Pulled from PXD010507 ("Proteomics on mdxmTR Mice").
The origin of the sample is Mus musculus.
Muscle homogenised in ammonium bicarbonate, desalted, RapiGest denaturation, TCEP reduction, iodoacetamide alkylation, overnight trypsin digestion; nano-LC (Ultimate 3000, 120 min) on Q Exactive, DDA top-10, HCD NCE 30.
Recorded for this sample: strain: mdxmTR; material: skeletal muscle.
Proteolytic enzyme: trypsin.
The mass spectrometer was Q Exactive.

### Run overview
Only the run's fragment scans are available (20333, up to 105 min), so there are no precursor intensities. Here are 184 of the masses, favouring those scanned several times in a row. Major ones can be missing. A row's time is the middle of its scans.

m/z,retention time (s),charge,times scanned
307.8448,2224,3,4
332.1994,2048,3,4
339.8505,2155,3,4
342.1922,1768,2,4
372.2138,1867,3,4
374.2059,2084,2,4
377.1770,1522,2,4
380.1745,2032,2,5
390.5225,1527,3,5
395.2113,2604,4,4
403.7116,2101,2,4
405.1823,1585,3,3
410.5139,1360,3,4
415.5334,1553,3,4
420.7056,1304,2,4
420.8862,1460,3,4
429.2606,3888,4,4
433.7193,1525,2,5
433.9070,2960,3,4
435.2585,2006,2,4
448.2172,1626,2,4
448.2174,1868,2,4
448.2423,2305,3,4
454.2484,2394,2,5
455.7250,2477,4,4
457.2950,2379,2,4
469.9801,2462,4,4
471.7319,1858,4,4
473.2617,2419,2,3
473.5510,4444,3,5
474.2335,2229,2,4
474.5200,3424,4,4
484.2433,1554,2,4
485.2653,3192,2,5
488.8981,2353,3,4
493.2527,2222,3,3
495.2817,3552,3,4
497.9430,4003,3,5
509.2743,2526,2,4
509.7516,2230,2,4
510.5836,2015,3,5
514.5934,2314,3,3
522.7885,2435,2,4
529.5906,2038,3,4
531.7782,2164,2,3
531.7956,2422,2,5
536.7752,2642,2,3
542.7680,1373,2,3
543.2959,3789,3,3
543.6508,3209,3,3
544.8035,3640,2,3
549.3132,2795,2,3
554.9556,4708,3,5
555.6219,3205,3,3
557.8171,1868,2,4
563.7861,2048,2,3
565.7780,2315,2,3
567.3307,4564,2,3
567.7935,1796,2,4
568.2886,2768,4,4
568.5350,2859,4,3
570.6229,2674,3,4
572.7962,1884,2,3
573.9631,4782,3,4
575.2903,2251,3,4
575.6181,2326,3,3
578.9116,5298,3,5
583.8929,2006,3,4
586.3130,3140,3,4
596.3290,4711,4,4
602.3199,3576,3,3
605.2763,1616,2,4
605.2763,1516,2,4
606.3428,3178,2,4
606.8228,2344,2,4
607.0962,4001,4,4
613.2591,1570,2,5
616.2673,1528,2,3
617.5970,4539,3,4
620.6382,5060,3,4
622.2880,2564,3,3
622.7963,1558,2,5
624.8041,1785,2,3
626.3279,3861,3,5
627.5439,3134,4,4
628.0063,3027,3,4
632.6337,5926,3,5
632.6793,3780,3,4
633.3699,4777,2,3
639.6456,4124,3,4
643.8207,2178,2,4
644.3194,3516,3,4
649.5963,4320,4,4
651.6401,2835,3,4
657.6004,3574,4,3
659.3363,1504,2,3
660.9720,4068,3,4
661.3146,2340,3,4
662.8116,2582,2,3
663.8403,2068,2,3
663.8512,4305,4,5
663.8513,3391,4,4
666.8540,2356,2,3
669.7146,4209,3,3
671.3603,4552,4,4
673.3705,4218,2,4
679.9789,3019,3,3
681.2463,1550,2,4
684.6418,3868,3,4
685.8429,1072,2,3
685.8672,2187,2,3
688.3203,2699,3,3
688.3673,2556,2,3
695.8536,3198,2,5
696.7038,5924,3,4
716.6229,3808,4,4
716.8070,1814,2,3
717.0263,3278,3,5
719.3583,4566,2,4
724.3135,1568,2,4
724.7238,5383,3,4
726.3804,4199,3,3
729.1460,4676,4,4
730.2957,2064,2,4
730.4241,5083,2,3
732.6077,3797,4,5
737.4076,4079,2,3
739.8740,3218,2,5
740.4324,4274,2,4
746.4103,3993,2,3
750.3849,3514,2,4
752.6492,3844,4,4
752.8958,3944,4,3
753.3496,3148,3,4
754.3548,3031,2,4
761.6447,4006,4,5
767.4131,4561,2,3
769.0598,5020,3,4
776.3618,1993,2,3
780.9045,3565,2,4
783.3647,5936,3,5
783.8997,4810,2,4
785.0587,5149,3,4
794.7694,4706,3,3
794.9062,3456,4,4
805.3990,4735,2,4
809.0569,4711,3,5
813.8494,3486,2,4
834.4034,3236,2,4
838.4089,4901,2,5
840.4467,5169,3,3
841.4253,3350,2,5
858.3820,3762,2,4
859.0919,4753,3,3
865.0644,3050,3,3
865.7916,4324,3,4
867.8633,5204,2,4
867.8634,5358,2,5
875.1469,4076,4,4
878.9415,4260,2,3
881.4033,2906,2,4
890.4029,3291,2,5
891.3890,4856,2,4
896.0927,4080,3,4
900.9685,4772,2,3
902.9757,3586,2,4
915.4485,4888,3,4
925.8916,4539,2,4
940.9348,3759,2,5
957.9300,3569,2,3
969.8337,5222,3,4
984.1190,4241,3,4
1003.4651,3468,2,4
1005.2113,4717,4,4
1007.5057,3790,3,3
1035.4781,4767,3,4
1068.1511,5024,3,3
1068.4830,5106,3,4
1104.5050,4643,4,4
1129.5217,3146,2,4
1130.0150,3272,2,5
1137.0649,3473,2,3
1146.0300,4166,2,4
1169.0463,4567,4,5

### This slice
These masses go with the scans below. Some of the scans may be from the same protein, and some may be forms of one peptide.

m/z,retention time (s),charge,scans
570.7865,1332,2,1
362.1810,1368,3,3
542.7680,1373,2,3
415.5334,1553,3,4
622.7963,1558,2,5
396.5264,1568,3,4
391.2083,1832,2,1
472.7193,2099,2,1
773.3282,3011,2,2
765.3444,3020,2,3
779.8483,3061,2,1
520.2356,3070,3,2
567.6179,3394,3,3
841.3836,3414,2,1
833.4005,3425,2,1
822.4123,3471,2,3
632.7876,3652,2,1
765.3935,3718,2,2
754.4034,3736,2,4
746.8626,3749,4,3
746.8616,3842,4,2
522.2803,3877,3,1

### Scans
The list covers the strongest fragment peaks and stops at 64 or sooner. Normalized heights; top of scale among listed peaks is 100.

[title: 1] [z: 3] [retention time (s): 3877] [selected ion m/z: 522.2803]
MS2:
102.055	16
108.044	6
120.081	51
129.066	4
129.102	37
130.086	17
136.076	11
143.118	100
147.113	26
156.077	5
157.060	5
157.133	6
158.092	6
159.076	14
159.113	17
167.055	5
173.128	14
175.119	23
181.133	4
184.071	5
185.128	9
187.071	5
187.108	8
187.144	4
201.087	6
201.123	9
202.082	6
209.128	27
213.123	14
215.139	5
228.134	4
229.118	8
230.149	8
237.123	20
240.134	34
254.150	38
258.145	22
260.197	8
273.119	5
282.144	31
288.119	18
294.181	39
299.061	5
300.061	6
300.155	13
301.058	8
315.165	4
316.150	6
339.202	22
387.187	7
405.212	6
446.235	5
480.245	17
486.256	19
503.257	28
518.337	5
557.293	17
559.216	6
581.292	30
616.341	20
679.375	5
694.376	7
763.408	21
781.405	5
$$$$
Interpreted peaks:
ion	m/z
y1	147.113
y2	294.181
y4	480.245
y5	581.292
y6	694.376
y7	781.405
b2	258.145
b4	486.256
b5	557.293
y1-H2O	129.102
y1-NH3	130.086
y3-H2O	405.212
y5-H2O²⁺	282.144
b2-H2O	240.134
b3-H2O	339.202
a1	143.118
a2	230.149
AL-CO internal	157.133
TG internal	159.076
SV-CO internal	159.113
SL-CO internal	173.128
NS-H2O internal	184.071
AL internal	185.128
GE internal	187.071
SV internal	187.108
LT-CO internal	187.144
EA internal	201.087
SL internal	201.123
NS internal	202.082
LT internal	215.139
LN internal	228.134
VE internal	229.118
TGE internal	288.119
VEA internal	300.155
LNS internal	315.165
SVE internal	316.150
SVEA internal	387.187
immonium E	102.055
immonium F	120.081
Proposed sequence: [Carbamidomethyl]-LSVEALNSLTGEFK
Probability: 75%

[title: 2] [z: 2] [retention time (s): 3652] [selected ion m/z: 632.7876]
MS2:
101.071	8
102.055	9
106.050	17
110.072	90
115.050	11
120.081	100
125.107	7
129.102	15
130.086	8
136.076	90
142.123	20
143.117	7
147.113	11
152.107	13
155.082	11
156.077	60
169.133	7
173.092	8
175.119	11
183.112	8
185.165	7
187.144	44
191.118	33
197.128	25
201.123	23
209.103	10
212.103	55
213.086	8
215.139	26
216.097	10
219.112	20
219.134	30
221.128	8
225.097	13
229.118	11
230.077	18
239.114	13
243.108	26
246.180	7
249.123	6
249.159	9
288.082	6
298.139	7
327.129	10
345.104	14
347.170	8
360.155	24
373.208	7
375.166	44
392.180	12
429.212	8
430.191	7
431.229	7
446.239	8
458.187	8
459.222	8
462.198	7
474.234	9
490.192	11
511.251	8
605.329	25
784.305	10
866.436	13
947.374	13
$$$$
Interpreted peaks:
ion	m/z
y1	106.050
y2	219.134
b2	115.050
b3	230.077
b4	345.104
b5	458.187
b8	784.305
b9	947.374
y2-H2O	201.123
a5	430.191
immonium Y	136.076
Proposed sequence: GGDDLDPNYVLS
Probability: 99%

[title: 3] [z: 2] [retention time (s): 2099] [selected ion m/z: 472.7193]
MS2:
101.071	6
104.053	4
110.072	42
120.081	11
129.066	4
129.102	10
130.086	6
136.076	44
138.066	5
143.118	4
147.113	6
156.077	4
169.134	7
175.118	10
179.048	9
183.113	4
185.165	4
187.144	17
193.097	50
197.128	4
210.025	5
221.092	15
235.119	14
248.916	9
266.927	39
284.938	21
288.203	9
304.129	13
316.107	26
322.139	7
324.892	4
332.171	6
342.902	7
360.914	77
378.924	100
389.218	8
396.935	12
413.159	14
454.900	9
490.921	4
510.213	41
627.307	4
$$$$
Interpreted peaks:
ion	m/z
y1	179.048
y2	316.107
y3	413.159
y4	510.213
b2	221.092
b3	322.139
b3-H2O	304.129
a2	193.097
PPH internal	332.171
immonium H	110.072
immonium Y	136.076
Proposed sequence: GYTLPPHC[Carbamidomethyl]
Probability: 99%

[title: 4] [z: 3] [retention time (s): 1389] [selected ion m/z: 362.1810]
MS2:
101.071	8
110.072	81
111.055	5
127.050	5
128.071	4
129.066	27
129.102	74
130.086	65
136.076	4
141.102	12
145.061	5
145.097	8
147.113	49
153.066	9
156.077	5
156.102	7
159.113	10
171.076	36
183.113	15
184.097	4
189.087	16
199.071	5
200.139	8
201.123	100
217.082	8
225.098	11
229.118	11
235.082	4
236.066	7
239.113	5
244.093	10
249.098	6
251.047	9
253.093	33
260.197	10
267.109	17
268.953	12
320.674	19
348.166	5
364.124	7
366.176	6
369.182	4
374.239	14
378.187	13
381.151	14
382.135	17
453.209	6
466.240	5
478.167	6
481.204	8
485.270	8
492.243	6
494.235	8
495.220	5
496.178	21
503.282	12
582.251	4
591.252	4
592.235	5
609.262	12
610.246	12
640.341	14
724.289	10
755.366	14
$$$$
Interpreted peaks:
ion	m/z
y1	147.113
y2	260.197
y3	374.239
y4	503.282
y5	640.341
y5²⁺	320.674
y6	755.366
y6²⁺	378.187
y8²⁺	492.243
b2	217.082
b5	582.251
y1-H2O	129.102
y1-NH3	130.086
y4-H2O	485.270
y6-H2O²⁺	369.182
b2-H2O	199.071
a2	189.087
N[Deamidated]HE-H2O internal	364.124
LN[Deamidated]H internal	366.176
HEN internal	381.151
N[Deamidated]HE internal	382.135
DLN[Deamidated]H internal	481.204
HENL internal	494.235
LN[Deamidated]HE internal	495.220
N[Deamidated]HEN internal	496.178
immonium H	110.072
Proposed sequence: TDLN[Deamidated]HENLK
Probability: 99%

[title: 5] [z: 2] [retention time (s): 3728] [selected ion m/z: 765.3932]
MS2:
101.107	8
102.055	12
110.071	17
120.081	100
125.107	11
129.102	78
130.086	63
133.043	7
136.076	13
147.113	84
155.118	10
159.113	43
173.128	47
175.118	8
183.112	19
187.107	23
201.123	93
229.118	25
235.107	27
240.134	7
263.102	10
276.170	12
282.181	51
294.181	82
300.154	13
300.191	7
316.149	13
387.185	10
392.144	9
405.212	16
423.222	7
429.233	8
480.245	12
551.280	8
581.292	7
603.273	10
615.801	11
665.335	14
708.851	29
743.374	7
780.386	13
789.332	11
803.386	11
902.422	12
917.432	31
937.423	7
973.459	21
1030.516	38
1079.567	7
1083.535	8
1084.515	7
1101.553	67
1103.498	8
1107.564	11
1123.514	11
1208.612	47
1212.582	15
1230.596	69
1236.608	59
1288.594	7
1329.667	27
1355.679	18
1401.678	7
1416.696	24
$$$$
Interpreted peaks: none
Proposed sequence: not identified

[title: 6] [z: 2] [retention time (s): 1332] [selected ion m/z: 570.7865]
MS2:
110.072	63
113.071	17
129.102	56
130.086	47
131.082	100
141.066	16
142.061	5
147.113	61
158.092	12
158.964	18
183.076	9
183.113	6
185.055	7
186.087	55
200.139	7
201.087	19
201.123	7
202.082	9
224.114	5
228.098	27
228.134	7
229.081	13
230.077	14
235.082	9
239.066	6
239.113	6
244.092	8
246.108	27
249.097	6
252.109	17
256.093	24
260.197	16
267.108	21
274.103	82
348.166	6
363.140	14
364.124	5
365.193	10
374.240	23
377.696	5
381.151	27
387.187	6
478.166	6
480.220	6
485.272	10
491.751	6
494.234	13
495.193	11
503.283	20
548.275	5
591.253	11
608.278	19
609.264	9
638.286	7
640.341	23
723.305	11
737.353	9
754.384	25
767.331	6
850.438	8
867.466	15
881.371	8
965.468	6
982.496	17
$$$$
Relative to scan 4, this peptide measures about 56.04 Da heavier. The peaks in common include that scan's y1, y2, y3, y4 and y5. Moved by the same mass: that scan's b5 to 638.286.
Interpreted peaks:
ion	m/z
y1	147.113
y2	260.197
y3	374.240
y4	503.283
y5	640.341
y6	754.384
y6²⁺	377.696
y7	867.466
y8	982.496
y8²⁺	491.751
b2	274.103
b3	387.187
b5	638.286
b6	767.331
b7	881.371
y1-H2O	129.102
y1-NH3	130.086
y4-H2O	485.272
y6-NH3	737.353
y7-NH3	850.438
y8-NH3	965.468
b2-H2O	256.093
a1	131.082
a2	246.108
LN-CO internal	200.139
NH-CO internal	224.114
LN internal	228.134
HE-CO internal	239.113
EN internal	244.092
HE-H2O internal	249.097
NH internal	252.109
HE internal	267.108
NHE-H2O internal	363.140
LNH internal	365.193
NHE internal	381.151
DLNH internal	480.220
LNHE internal	494.234
NHEN internal	495.193
immonium H	110.072
Proposed sequence: [Carbamidomethyl]-TDLNHENLK
Probability: 90%

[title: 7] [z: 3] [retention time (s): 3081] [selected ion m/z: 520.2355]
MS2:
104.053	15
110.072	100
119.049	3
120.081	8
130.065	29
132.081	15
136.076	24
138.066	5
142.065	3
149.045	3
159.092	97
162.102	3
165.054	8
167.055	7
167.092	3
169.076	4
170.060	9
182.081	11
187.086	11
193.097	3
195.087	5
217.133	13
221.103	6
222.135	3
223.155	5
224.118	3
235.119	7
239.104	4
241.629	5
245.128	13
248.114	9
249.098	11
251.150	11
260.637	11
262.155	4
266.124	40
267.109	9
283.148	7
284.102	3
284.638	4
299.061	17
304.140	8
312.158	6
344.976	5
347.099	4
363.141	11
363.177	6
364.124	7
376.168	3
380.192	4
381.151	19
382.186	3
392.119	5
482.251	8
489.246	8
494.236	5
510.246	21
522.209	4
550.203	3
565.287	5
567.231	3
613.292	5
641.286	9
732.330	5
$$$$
Interpreted peaks:
ion	m/z
y1	182.081
y2	239.104
y4	489.246
y4²⁺	245.128
y6	732.330
b3	266.124
b4	363.177
b5	510.246
b6	641.286
b3-H2O	248.114
a5	482.251
a6	613.292
GH-CO internal	167.092
GH internal	195.087
HL-CO internal	223.155
HP internal	235.119
EH-H2O internal	249.098
HL internal	251.150
EH internal	267.109
NEH-H2O internal	363.141
PFM internal	376.168
EHL internal	380.192
NEH internal	381.151
HPF internal	382.186
NEHL internal	494.236
WNEH internal	567.231
immonium M	104.053
immonium H	110.072
immonium F	120.081
immonium Y	136.076
immonium W	159.092
Proposed sequence: AGHPFMWNEHLGY
Probability: 99%

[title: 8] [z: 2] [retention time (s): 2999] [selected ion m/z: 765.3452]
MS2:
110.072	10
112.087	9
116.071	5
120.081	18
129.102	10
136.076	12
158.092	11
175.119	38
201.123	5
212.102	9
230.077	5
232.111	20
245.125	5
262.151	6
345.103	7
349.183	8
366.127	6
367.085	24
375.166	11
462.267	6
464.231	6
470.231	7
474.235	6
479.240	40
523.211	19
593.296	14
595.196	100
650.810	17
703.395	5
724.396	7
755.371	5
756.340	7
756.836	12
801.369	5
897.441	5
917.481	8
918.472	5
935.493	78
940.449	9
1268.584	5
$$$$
Interpreted peaks:
ion	m/z
y1	175.119
y2	262.151
y3	349.183
y4	462.267
y6	724.396
y8	935.493
y11²⁺	650.810
b3	230.077
b4	367.085
b6	595.196
y1-NH3	158.092
y2-NH3	245.125
y8-H2O	917.481
y8-NH3	918.472
parent-H2O²⁺	756.340
parent-NH3²⁺	756.836
LS internal	201.123
PN internal	212.102
DD[Cation:Na]L internal	366.127
PNY internal	375.166
PNYV internal	474.235
immonium R-NH3	112.087
immonium Y	136.076
Proposed sequence: GGDDLDPNYVLSSR and a sodium ion in place of a proton (+21.982 Da), position not fixed by the fragments
Probability: 90%

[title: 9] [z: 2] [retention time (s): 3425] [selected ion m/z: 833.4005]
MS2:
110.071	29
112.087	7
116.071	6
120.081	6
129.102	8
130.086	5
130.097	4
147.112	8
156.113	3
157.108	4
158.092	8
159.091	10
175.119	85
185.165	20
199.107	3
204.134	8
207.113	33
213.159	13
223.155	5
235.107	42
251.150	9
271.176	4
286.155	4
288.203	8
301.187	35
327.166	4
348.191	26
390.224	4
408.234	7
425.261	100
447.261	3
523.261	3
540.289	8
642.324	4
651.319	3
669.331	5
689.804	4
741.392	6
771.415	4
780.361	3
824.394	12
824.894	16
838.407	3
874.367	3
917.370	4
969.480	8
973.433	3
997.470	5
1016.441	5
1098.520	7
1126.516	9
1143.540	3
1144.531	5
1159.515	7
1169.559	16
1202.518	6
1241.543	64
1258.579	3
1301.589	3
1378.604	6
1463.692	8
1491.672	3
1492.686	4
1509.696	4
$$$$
Interpreted peaks:
ion	m/z
y1	175.119
y2	288.203
y3	425.261
y4	540.289
y5	669.331
b2	235.107
b3	348.191
b4	447.261
b8	997.470
b9	1126.516
b10	1241.543
b11	1378.604
b11²⁺	689.804
y1-H2O	157.108
y1-NH3	158.092
y2-NH3	271.176
y3-NH3	408.234
y4-NH3	523.261
y5-H2O	651.319
y7-NH3	917.370
y8-NH3	1016.441
y9-NH3	1202.518
y10-NH3	1301.589
a2	207.113
a8	969.480
a9	1098.520
parent-H2O²⁺	824.394
parent-NH3²⁺	824.894
LV-CO internal	185.165
LV internal	213.159
HL-CO internal	223.155
HL internal	251.150
VW internal	286.155
immonium H	110.071
immonium R-NH3	112.087
immonium F	120.081
immonium W	159.091
Proposed sequence: SFLVWVNEEDHLR with a sodium ion in place of a proton (+21.982 Da) (unlocalised)
Probability: 90%

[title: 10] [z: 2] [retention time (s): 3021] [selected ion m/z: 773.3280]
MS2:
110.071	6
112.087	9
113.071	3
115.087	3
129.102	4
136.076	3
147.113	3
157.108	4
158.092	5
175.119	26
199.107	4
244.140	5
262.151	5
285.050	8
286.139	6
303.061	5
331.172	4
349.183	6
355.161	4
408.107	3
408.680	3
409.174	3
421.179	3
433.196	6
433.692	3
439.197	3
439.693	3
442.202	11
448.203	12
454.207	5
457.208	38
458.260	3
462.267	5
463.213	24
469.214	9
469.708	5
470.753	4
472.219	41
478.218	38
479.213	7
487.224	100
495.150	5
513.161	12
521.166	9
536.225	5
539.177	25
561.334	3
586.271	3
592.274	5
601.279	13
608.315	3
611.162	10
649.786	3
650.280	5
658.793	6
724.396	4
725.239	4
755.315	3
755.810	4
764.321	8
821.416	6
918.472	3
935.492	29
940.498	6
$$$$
Compared with scan 8, the neutral mass is about 15.97 Da heavier. The peaks in common include scan 8's y1, y2, y3, y4, y6 and y8. Shifted by that mass, divided by the ion's charge: that scan's b6 to 611.162, y11²⁺ to 658.793.
Interpreted peaks:
ion	m/z
y1	175.119
y2	262.151
y3	349.183
y4	462.267
y5	561.334
y6	724.396
y8	935.492
y10²⁺	601.279
y11²⁺	658.793
b6	611.162
y1-H2O	157.108
y1-NH3	158.092
y2-H2O	244.140
y3-H2O	331.172
y7-NH3	821.416
y8-NH3	918.472
y9-NH3²⁺	536.225
y10-H2O²⁺	592.274
y11-H2O²⁺	649.786
y11-NH3²⁺	650.280
parent-H2O²⁺	764.321
immonium R-NH3	112.087
immonium Y	136.076
Proposed sequence: GGDDLDPNYVLSSR + a calcium ion in place of two protons (+37.947 Da) (site open)
Probability: 90%

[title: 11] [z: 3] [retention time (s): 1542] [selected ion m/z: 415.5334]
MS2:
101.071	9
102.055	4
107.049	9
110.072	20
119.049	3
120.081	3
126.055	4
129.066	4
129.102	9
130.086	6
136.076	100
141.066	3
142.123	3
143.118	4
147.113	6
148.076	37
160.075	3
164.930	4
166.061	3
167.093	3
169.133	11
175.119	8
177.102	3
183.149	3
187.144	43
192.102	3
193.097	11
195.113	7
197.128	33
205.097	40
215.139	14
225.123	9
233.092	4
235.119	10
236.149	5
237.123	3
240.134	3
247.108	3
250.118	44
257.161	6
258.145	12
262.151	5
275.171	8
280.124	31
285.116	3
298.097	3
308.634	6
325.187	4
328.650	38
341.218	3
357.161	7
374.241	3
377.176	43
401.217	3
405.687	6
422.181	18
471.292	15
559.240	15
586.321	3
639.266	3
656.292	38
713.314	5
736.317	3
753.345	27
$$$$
Interpreted peaks: none
Proposed sequence: no reliable match

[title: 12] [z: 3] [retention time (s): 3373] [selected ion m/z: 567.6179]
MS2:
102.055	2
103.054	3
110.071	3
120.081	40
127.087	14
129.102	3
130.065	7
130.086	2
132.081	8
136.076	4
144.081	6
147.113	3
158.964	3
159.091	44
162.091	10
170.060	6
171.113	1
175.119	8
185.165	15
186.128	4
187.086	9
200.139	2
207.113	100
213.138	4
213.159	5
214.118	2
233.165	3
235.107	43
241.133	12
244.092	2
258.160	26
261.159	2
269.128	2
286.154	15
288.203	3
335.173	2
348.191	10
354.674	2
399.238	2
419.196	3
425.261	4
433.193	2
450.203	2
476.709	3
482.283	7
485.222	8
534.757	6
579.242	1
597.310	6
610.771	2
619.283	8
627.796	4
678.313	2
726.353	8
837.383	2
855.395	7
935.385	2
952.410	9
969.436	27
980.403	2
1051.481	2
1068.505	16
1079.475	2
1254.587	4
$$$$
Interpreted peaks: none
Proposed sequence: none found

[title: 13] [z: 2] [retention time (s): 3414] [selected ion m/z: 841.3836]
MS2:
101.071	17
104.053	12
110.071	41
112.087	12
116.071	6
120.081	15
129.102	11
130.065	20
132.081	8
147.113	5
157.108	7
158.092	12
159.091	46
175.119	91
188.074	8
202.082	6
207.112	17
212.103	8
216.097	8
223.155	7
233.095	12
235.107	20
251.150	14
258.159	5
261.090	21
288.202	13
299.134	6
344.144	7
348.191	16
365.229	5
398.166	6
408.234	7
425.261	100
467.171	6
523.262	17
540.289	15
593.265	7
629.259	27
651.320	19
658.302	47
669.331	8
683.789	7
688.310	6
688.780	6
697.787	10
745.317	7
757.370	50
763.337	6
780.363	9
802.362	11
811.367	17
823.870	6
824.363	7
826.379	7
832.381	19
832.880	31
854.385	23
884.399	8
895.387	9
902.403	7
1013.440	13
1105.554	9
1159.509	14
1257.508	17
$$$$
Against scan 9, this peptide measures about 15.97 Da heavier. Shared peaks include scan 9's b2, b3, y1, y2, y3, y4 and y5. Shifted by that mass, divided by the ion's charge: scan 9's b8 to 1013.440, b10 to 1257.508, b11²⁺ to 697.787.
Interpreted peaks:
ion	m/z
y1	175.119
y2	288.202
y3	425.261
y4	540.289
y5	669.331
b2	235.107
b3	348.191
b8	1013.440
b10	1257.508
b11²⁺	697.787
y1-H2O	157.108
y1-NH3	158.092
y3-NH3	408.234
y4-NH3	523.262
y5-H2O	651.320
y7-NH3²⁺	467.171
b11-H2O²⁺	688.780
b12-H2O²⁺	745.317
a2	207.112
parent-H2O²⁺	832.381
HL-CO internal	223.155
HL internal	251.150
immonium H	110.071
immonium R-NH3	112.087
immonium F	120.081
immonium W	159.091
parent-H2O²⁺ M+1	832.880
Proposed sequence: SFLVWVNEEDHLR + a calcium ion in place of two protons (+37.947 Da) (site open)
Probability: 90%

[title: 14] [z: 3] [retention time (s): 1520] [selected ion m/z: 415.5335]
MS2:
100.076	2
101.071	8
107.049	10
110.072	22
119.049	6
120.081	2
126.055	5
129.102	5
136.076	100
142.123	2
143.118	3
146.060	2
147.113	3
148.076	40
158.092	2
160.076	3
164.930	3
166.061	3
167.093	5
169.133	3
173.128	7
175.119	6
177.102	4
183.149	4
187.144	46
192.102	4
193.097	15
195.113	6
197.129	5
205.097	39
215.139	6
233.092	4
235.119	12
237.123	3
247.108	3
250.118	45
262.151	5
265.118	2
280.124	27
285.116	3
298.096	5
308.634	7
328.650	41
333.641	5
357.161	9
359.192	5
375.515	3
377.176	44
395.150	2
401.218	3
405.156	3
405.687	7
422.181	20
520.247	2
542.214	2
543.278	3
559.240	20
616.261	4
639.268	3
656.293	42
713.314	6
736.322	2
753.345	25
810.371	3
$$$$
Interpreted peaks:
ion	m/z
y1	175.119
y2	262.151
y3	422.181
y4	559.240
y4²⁺	280.124
y5	656.293
y5²⁺	328.650
y6	753.345
y6²⁺	377.176
y1-NH3	158.092
y3-NH3	405.156
y4-NH3	542.214
y5-NH3	639.268
y6-NH3	736.322
a2	250.118
TL-CO internal	187.144
PP internal	195.113
TL-H2O internal	197.129
TL internal	215.139
PH internal	235.119
YT-CO internal	237.123
YT-H2O internal	247.108
YT internal	265.118
HC[Carbamidomethyl] internal	298.096
PHC[Carbamidomethyl] internal	395.150
immonium H	110.072
immonium Y	136.076
Proposed sequence: [Carbamidomethyl]-GYTLPPHC[Carbamidomethyl]SR
Probability: 75%

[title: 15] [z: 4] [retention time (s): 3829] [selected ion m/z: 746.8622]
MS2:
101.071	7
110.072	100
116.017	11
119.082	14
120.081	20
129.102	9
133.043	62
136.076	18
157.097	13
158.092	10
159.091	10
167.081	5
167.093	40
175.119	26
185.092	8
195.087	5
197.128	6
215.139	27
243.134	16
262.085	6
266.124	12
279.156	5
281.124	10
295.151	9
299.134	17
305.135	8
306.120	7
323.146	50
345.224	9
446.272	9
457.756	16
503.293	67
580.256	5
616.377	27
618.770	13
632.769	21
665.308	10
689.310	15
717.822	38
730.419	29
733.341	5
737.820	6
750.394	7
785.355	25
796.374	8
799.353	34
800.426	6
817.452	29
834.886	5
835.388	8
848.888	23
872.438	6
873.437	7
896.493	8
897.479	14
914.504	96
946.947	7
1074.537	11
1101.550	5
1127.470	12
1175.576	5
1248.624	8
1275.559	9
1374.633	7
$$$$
Interpreted peaks:
ion	m/z
y1	175.119
y3	345.224
y4	446.272
y5	503.293
y6	616.377
y7	730.419
y8	817.452
y9	914.504
y9²⁺	457.756
y10	1074.537
y11	1175.576
b3	323.146
b9	1127.470
b10²⁺	632.769
b11²⁺	689.310
b12²⁺	717.822
b13²⁺	799.353
b14²⁺	848.888
y8-NH3	800.426
y9-H2O	896.493
y9-NH3	897.479
b3-H2O	305.135
b16-H2O²⁺	946.947
a1	101.071
a2	158.092
a3	295.151
PS-CO internal	157.097
PS-H2O internal	167.081
GH-CO internal	167.093
PS internal	185.092
GH internal	195.087
LT-H2O internal	197.128
LT internal	215.139
TC[Carbamidomethyl] internal	262.085
PSN-H2O internal	281.124
PSN internal	299.134
immonium H	110.072
immonium F	120.081
immonium C(cam)	133.043
immonium Y	136.076
immonium W	159.091
Proposed sequence: [Carbamidomethyl]-AGHPFMWNEHLGYVLTC[Carbamidomethyl]PSNLGTGLR
Probability: 60%
Other possibilities: AGH[Carbamidomethyl]PFMWNEHLGYVLTC[Carbamidomethyl]PSNLGTGLR (10%)
The peaks do not settle the modification site.

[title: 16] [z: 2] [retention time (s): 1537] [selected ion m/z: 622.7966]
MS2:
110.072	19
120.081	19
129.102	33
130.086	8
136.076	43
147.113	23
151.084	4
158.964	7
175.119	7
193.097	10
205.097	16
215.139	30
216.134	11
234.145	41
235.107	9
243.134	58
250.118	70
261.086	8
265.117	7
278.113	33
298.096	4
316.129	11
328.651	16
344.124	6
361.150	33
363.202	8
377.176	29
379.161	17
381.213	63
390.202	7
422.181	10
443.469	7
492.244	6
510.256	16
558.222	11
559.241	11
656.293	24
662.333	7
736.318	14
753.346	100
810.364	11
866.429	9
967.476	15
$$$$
Interpreted peaks:
ion	m/z
y1	175.119
y3	422.181
y4	559.241
y5	656.293
y5²⁺	328.651
y6	753.346
y6²⁺	377.176
y7	866.429
y8	967.476
b2	278.113
b3	379.161
b4	492.244
y6-NH3	736.318
b3-H2O	361.150
a2	250.118
TL internal	215.139
YT internal	265.117
HC[Carbamidomethyl] internal	298.096
immonium H	110.072
immonium Y	136.076
Proposed sequence: [Carbamidomethyl]-GYTLPPHC[Carbamidomethyl]SR
Probability: 60%

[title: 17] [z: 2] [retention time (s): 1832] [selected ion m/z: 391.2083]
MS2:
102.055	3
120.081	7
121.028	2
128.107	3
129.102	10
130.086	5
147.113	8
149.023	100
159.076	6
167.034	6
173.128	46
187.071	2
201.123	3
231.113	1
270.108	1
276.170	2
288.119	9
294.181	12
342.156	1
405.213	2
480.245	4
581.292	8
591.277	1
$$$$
Interpreted peaks:
ion	m/z
y1	147.113
y2	294.181
y4	480.245
y5	581.292
b2	201.123
y1-H2O	129.102
y1-NH3	130.086
y2-H2O	276.170
y3-H2O	405.213
a2	173.128
TGE-H2O internal	270.108
TGE internal	288.119
immonium E	102.055
immonium F	120.081
Proposed sequence: SLTGEFK
Probability: 98%

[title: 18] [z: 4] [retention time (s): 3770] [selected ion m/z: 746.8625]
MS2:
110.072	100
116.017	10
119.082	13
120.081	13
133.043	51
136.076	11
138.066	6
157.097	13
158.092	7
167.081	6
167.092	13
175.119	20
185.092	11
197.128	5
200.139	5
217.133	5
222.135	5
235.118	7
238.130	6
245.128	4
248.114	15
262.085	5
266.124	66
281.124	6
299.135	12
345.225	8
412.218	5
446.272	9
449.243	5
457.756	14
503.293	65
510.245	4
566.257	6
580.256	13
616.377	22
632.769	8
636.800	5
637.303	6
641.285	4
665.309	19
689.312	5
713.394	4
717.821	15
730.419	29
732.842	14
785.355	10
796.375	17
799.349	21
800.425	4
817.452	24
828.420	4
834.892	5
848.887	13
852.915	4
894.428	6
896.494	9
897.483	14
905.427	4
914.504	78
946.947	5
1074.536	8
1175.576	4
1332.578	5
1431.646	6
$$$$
Compared with scan 7, this peptide measures about 1425.74 Da heavier. The peaks in common include scan 7's b3, b5 and b6.
Interpreted peaks:
ion	m/z
y1	175.119
y3	345.225
y4	446.272
y5	503.293
y6	616.377
y7	730.419
y8	817.452
y9	914.504
y9²⁺	457.756
y10	1074.536
y11	1175.576
b3	266.124
b5	510.245
b6	641.285
b10²⁺	632.769
b11²⁺	689.312
b12²⁺	717.821
b13²⁺	799.349
b14²⁺	848.887
b14³⁺	566.257
b15²⁺	905.427
y1-NH3	158.092
y7-NH3	713.394
y8-NH3	800.425
y9-H2O	896.494
y9-NH3	897.483
y9-NH3²⁺	449.243
b3-H2O	248.114
b16-H2O²⁺	946.947
a3	238.130
PS-CO internal	157.097
PS-H2O internal	167.081
PS internal	185.092
PF-CO internal	217.133
HP internal	235.118
PF internal	245.128
TC[Carbamidomethyl] internal	262.085
PSN-H2O internal	281.124
PSN internal	299.135
PSNL internal	412.218
immonium H	110.072
immonium F	120.081
immonium C(cam)	133.043
immonium Y	136.076
Proposed sequence: AGHPFMWNEH[Carbamidomethyl]LGYVLTC[Carbamidomethyl]PSNLGTGLR
Probability: 65%
Other possibilities: AGHPFMWNE[Carbamidomethyl]HLGYVLTC[Carbamidomethyl]PSNLGTGLR (5%)
The peaks do not settle the modification site.

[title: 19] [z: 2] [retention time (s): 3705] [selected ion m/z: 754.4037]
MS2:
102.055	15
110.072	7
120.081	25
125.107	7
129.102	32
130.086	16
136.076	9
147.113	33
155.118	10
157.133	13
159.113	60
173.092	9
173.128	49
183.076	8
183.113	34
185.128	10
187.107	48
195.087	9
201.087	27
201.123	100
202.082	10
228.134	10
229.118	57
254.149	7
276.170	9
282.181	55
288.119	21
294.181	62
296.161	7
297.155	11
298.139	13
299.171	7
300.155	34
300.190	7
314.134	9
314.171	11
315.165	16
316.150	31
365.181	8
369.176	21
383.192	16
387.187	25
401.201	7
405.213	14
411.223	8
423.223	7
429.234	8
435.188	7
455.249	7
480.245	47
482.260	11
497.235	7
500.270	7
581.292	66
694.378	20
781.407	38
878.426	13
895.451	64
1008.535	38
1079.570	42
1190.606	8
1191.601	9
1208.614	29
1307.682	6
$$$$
Compared with scan 17, the neutral mass is about 726.39 Da heavier. The peaks in common include that scan's y1, y2, y4 and y5.
Interpreted peaks:
ion	m/z
y1	147.113
y2	294.181
y3	423.223
y4	480.245
y5	581.292
y6	694.378
y7	781.407
y8	895.451
y9	1008.535
y10	1079.570
y11	1208.614
y12	1307.682
b2	201.123
b3	300.190
b4	429.234
b5	500.270
y1-H2O	129.102
y1-NH3	130.086
y2-H2O	276.170
y3-H2O	405.213
y8-NH3	878.426
y11-H2O	1190.606
b2-H2O	183.113
b3-H2O	282.181
b4-H2O	411.223
b5-H2O	482.260
a2	173.128
AL-CO internal	157.133
SV-CO internal	159.113
EA-CO internal	173.092
EA-H2O internal	183.076
AL internal	185.128
SV internal	187.107
EA internal	201.087
NS internal	202.082
LN internal	228.134
VE internal	229.118
TGE internal	288.119
EAL-H2O internal	296.161
LNS-H2O internal	297.155
SVE-H2O internal	298.139
ALN internal	299.171
VEA internal	300.155
EAL internal	314.171
LNS internal	315.165
SVE internal	316.150
SVEA internal	387.187
LTGE internal	401.201
TGEF internal	435.188
immonium E	102.055
immonium F	120.081
y11-H2O M+1	1191.601
Proposed sequence: LSVEALNSLTGEFK
Probability: 99%

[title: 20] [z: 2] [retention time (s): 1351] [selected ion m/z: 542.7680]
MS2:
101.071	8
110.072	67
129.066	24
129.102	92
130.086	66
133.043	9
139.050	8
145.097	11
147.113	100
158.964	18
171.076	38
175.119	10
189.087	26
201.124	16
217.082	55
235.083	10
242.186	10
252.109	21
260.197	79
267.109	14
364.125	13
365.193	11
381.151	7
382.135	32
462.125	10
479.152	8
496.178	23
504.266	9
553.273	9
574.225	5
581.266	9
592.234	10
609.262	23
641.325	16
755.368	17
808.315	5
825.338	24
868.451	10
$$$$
The same neutral mass as scan 4, at another charge. A modification may sit on another residue here, which would move the fragments between the two sites. Shared peaks include that scan's b2, y1, y2 and y6.
Interpreted peaks:
ion	m/z
y1	147.113
y2	260.197
y4	504.266
y5	641.325
y6	755.368
y7	868.451
b2	217.082
b5	581.266
b7	825.338
y1-H2O	129.102
y1-NH3	130.086
y2-H2O	242.186
b7-NH3	808.315
a2	189.087
a5	553.273
NH internal	252.109
HE internal	267.109
HEN[Deamidated]-H2O internal	364.125
LNH internal	365.193
NHE internal	381.151
HEN[Deamidated] internal	382.135
NHEN[Deamidated] internal	496.178
immonium H	110.072
Proposed sequence: TDLNHEN[Deamidated]LK
Probability: 99%

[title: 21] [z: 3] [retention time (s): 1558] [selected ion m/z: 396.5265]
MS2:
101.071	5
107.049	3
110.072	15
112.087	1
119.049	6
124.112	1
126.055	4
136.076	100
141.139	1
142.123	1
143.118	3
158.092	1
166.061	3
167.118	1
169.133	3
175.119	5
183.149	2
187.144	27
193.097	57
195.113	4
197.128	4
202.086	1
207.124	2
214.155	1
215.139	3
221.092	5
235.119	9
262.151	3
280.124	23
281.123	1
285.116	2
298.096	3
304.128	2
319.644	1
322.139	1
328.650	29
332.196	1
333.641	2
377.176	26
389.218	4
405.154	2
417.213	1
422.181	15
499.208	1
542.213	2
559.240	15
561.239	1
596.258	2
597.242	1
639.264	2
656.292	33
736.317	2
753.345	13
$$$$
Against scan 3, the neutral mass is about 243.13 Da heavier. Recurring here: that scan's b2 and b3. Moved by the same mass: scan 3's y1 to 422.181 (y3 here), y2 to 559.240 (y4 here), y3 to 656.292 (y5 here), y4 to 753.345 (y6 here).
Interpreted peaks:
ion	m/z
y1	175.119
y2	262.151
y3	422.181
y4	559.240
y4²⁺	280.124
y5	656.292
y5²⁺	328.650
y6	753.345
y6²⁺	377.176
b2	221.092
b3	322.139
y1-NH3	158.092
y3-NH3	405.154
y4-NH3	542.213
y5-NH3	639.264
y5-H2O²⁺	319.644
y6-NH3	736.317
b3-H2O	304.128
b4-H2O	417.213
a2	193.097
PP-CO internal	167.118
TL-CO internal	187.144
PP internal	195.113
TL-H2O internal	197.128
PH-CO internal	207.124
TL internal	215.139
PH internal	235.119
HC[Carbamidomethyl] internal	298.096
immonium H	110.072
immonium R-NH3	112.087
immonium Y	136.076
Proposed sequence: GYTLPPHC[Carbamidomethyl]SR
Probability: 99%

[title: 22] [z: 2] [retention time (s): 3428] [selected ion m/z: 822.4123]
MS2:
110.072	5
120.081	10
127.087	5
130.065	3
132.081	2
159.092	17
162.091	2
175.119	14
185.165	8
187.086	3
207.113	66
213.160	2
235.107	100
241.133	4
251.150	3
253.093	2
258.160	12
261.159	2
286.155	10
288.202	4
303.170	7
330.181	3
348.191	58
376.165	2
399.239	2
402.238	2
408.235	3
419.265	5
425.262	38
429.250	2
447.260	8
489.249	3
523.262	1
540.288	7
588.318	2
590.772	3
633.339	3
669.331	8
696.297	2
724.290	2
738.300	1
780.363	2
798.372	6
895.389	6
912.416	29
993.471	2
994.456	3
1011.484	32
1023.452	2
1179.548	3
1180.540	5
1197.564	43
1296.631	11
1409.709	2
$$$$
Compared with scan 9, the neutral mass is about 21.98 Da lighter. The peaks in common include that scan's b2, b3, b4, y1, y2, y3, y4 and y5.
Interpreted peaks:
ion	m/z
y1	175.119
y2	288.202
y3	425.262
y4	540.288
y5	669.331
y6	798.372
y7	912.416
y8	1011.484
y9	1197.564
y10	1296.631
y11	1409.709
b2	235.107
b3	348.191
b4	447.260
b5	633.339
y3-NH3	408.235
y4-NH3	523.262
y6-H2O	780.363
y7-NH3	895.389
y8-H2O	993.471
y8-NH3	994.456
y9-H2O	1179.548
y9-NH3	1180.540
y9-NH3²⁺	590.772
b3-H2O	330.181
b4-H2O	429.250
a2	207.113
a4	419.265
LV-CO internal	185.165
LV internal	213.160
HL internal	251.150
DH internal	253.093
VW-CO internal	258.160
FL internal	261.159
VW internal	286.155
LVW internal	399.239
immonium H	110.072
immonium F	120.081
immonium W	159.092
Proposed sequence: SFLVWVNEEDHLR
Probability: 99%

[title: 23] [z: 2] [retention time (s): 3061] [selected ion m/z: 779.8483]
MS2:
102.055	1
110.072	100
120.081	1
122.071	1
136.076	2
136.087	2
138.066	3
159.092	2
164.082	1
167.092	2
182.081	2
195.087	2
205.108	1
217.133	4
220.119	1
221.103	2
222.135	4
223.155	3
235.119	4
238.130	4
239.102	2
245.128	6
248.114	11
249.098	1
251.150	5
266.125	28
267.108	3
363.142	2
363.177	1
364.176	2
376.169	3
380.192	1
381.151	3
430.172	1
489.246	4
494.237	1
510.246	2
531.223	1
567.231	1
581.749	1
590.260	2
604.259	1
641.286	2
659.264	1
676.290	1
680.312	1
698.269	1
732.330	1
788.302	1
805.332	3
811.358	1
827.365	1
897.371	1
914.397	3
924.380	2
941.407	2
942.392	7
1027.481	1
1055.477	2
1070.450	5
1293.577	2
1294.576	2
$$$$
Same neutral mass as scan 7, in a different charge state and at about the same time. The peaks in common include scan 7's b3, b4, b5, b6, y1, y2, y4 and y6.
Interpreted peaks:
ion	m/z
y1	182.081
y2	239.102
y4	489.246
y6	732.330
y10	1293.577
b3	266.125
b4	363.177
b5	510.246
b6	641.286
b7	827.365
b8	941.407
b9	1070.450
b10²⁺	604.259
b3-H2O	248.114
b8-NH3	924.380
b12-H2O²⁺	680.312
a3	238.130
GH-CO internal	167.092
GH internal	195.087
PF-CO internal	217.133
HL-CO internal	223.155
HP internal	235.119
PF internal	245.128
EH-H2O internal	249.098
HL internal	251.150
EH internal	267.108
NEH-H2O internal	363.142
PFM internal	376.169
EHL internal	380.192
NEH internal	381.151
WNE internal	430.172
NEHL internal	494.237
WNEH internal	567.231
PFMWN internal	676.290
PFMWNE internal	805.332
immonium E	102.055
immonium H	110.072
immonium F	120.081
immonium Y	136.076
immonium W	159.092
y10 M+1	1294.576
Proposed sequence: AGHPFMWNEHLGY
Probability: 99%

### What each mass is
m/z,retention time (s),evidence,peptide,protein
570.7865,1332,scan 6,[Carbamidomethyl]-TDLNHENLK,Ckm
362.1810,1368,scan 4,TDLN[Deamidated]HENLK,Ckm
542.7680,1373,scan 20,TDLNHEN[Deamidated]LK,Ckm
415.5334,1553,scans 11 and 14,[Carbamidomethyl]-GYTLPPHC[Carbamidomethyl]SR (uncertain),"Ckm, if the peptide is right"
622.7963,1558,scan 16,[Carbamidomethyl]-GYTLPPHC[Carbamidomethyl]SR (uncertain),"Ckm, if the peptide is right"
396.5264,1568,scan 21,GYTLPPHC[Carbamidomethyl]SR,Ckm
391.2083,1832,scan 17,SLTGEFK,Ckm
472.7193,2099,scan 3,GYTLPPHC[Carbamidomethyl],Ckm
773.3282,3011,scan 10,GGDDLDPNYVLSSR with a calcium ion in place of two protons (+37.947 Da) (unlocalised),Ckm (or a close relative)
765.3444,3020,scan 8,"GGDDLDPNYVLSSR, carrying a sodium ion in place of a proton (+21.982 Da) at an undetermined site",Ckm (or a close relative)
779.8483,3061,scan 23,AGHPFMWNEHLGY,Ckm
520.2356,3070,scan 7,AGHPFMWNEHLGY,Ckm
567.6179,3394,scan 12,unknown,-
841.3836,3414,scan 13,SFLVWVNEEDHLR with a calcium ion in place of two protons (+37.947 Da) (unlocalised),Ckm
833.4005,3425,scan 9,"SFLVWVNEEDHLR plus a sodium ion in place of a proton (+21.982 Da), site not determined",Ckm
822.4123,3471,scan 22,SFLVWVNEEDHLR,Ckm
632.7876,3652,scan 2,GGDDLDPNYVLS,Ckm (or a close relative)
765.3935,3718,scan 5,unknown,-
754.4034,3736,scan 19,LSVEALNSLTGEFK,Ckm
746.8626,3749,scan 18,AGHPFMWNEH[Carbamidomethyl]LGYVLTC[Carbamidomethyl]PSNLGTGLR (uncertain),"Ckm, if the peptide is right"
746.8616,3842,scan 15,[Carbamidomethyl]-AGHPFMWNEHLGYVLTC[Carbamidomethyl]PSNLGTGLR (uncertain),"Ckm, if the peptide is right"
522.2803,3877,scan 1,[Carbamidomethyl]-LSVEALNSLTGEFK (uncertain),"Ckm, if the peptide is right"

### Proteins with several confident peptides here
- Scans 2, 3, 4, 6, 7, 8, 9, 10, 13, 17, 19, 20, 21, 22 and 23: 9 peptides of Creatine kinase M-type (Ckm, P07310). These scans cover residues 108-130, 139-148, 157-170, 224-236 and 267-279 of its 381 residues. 2 of the peptides could also come from a close relative. Scans 1, 14, 15, 16 and 18 may belong here too.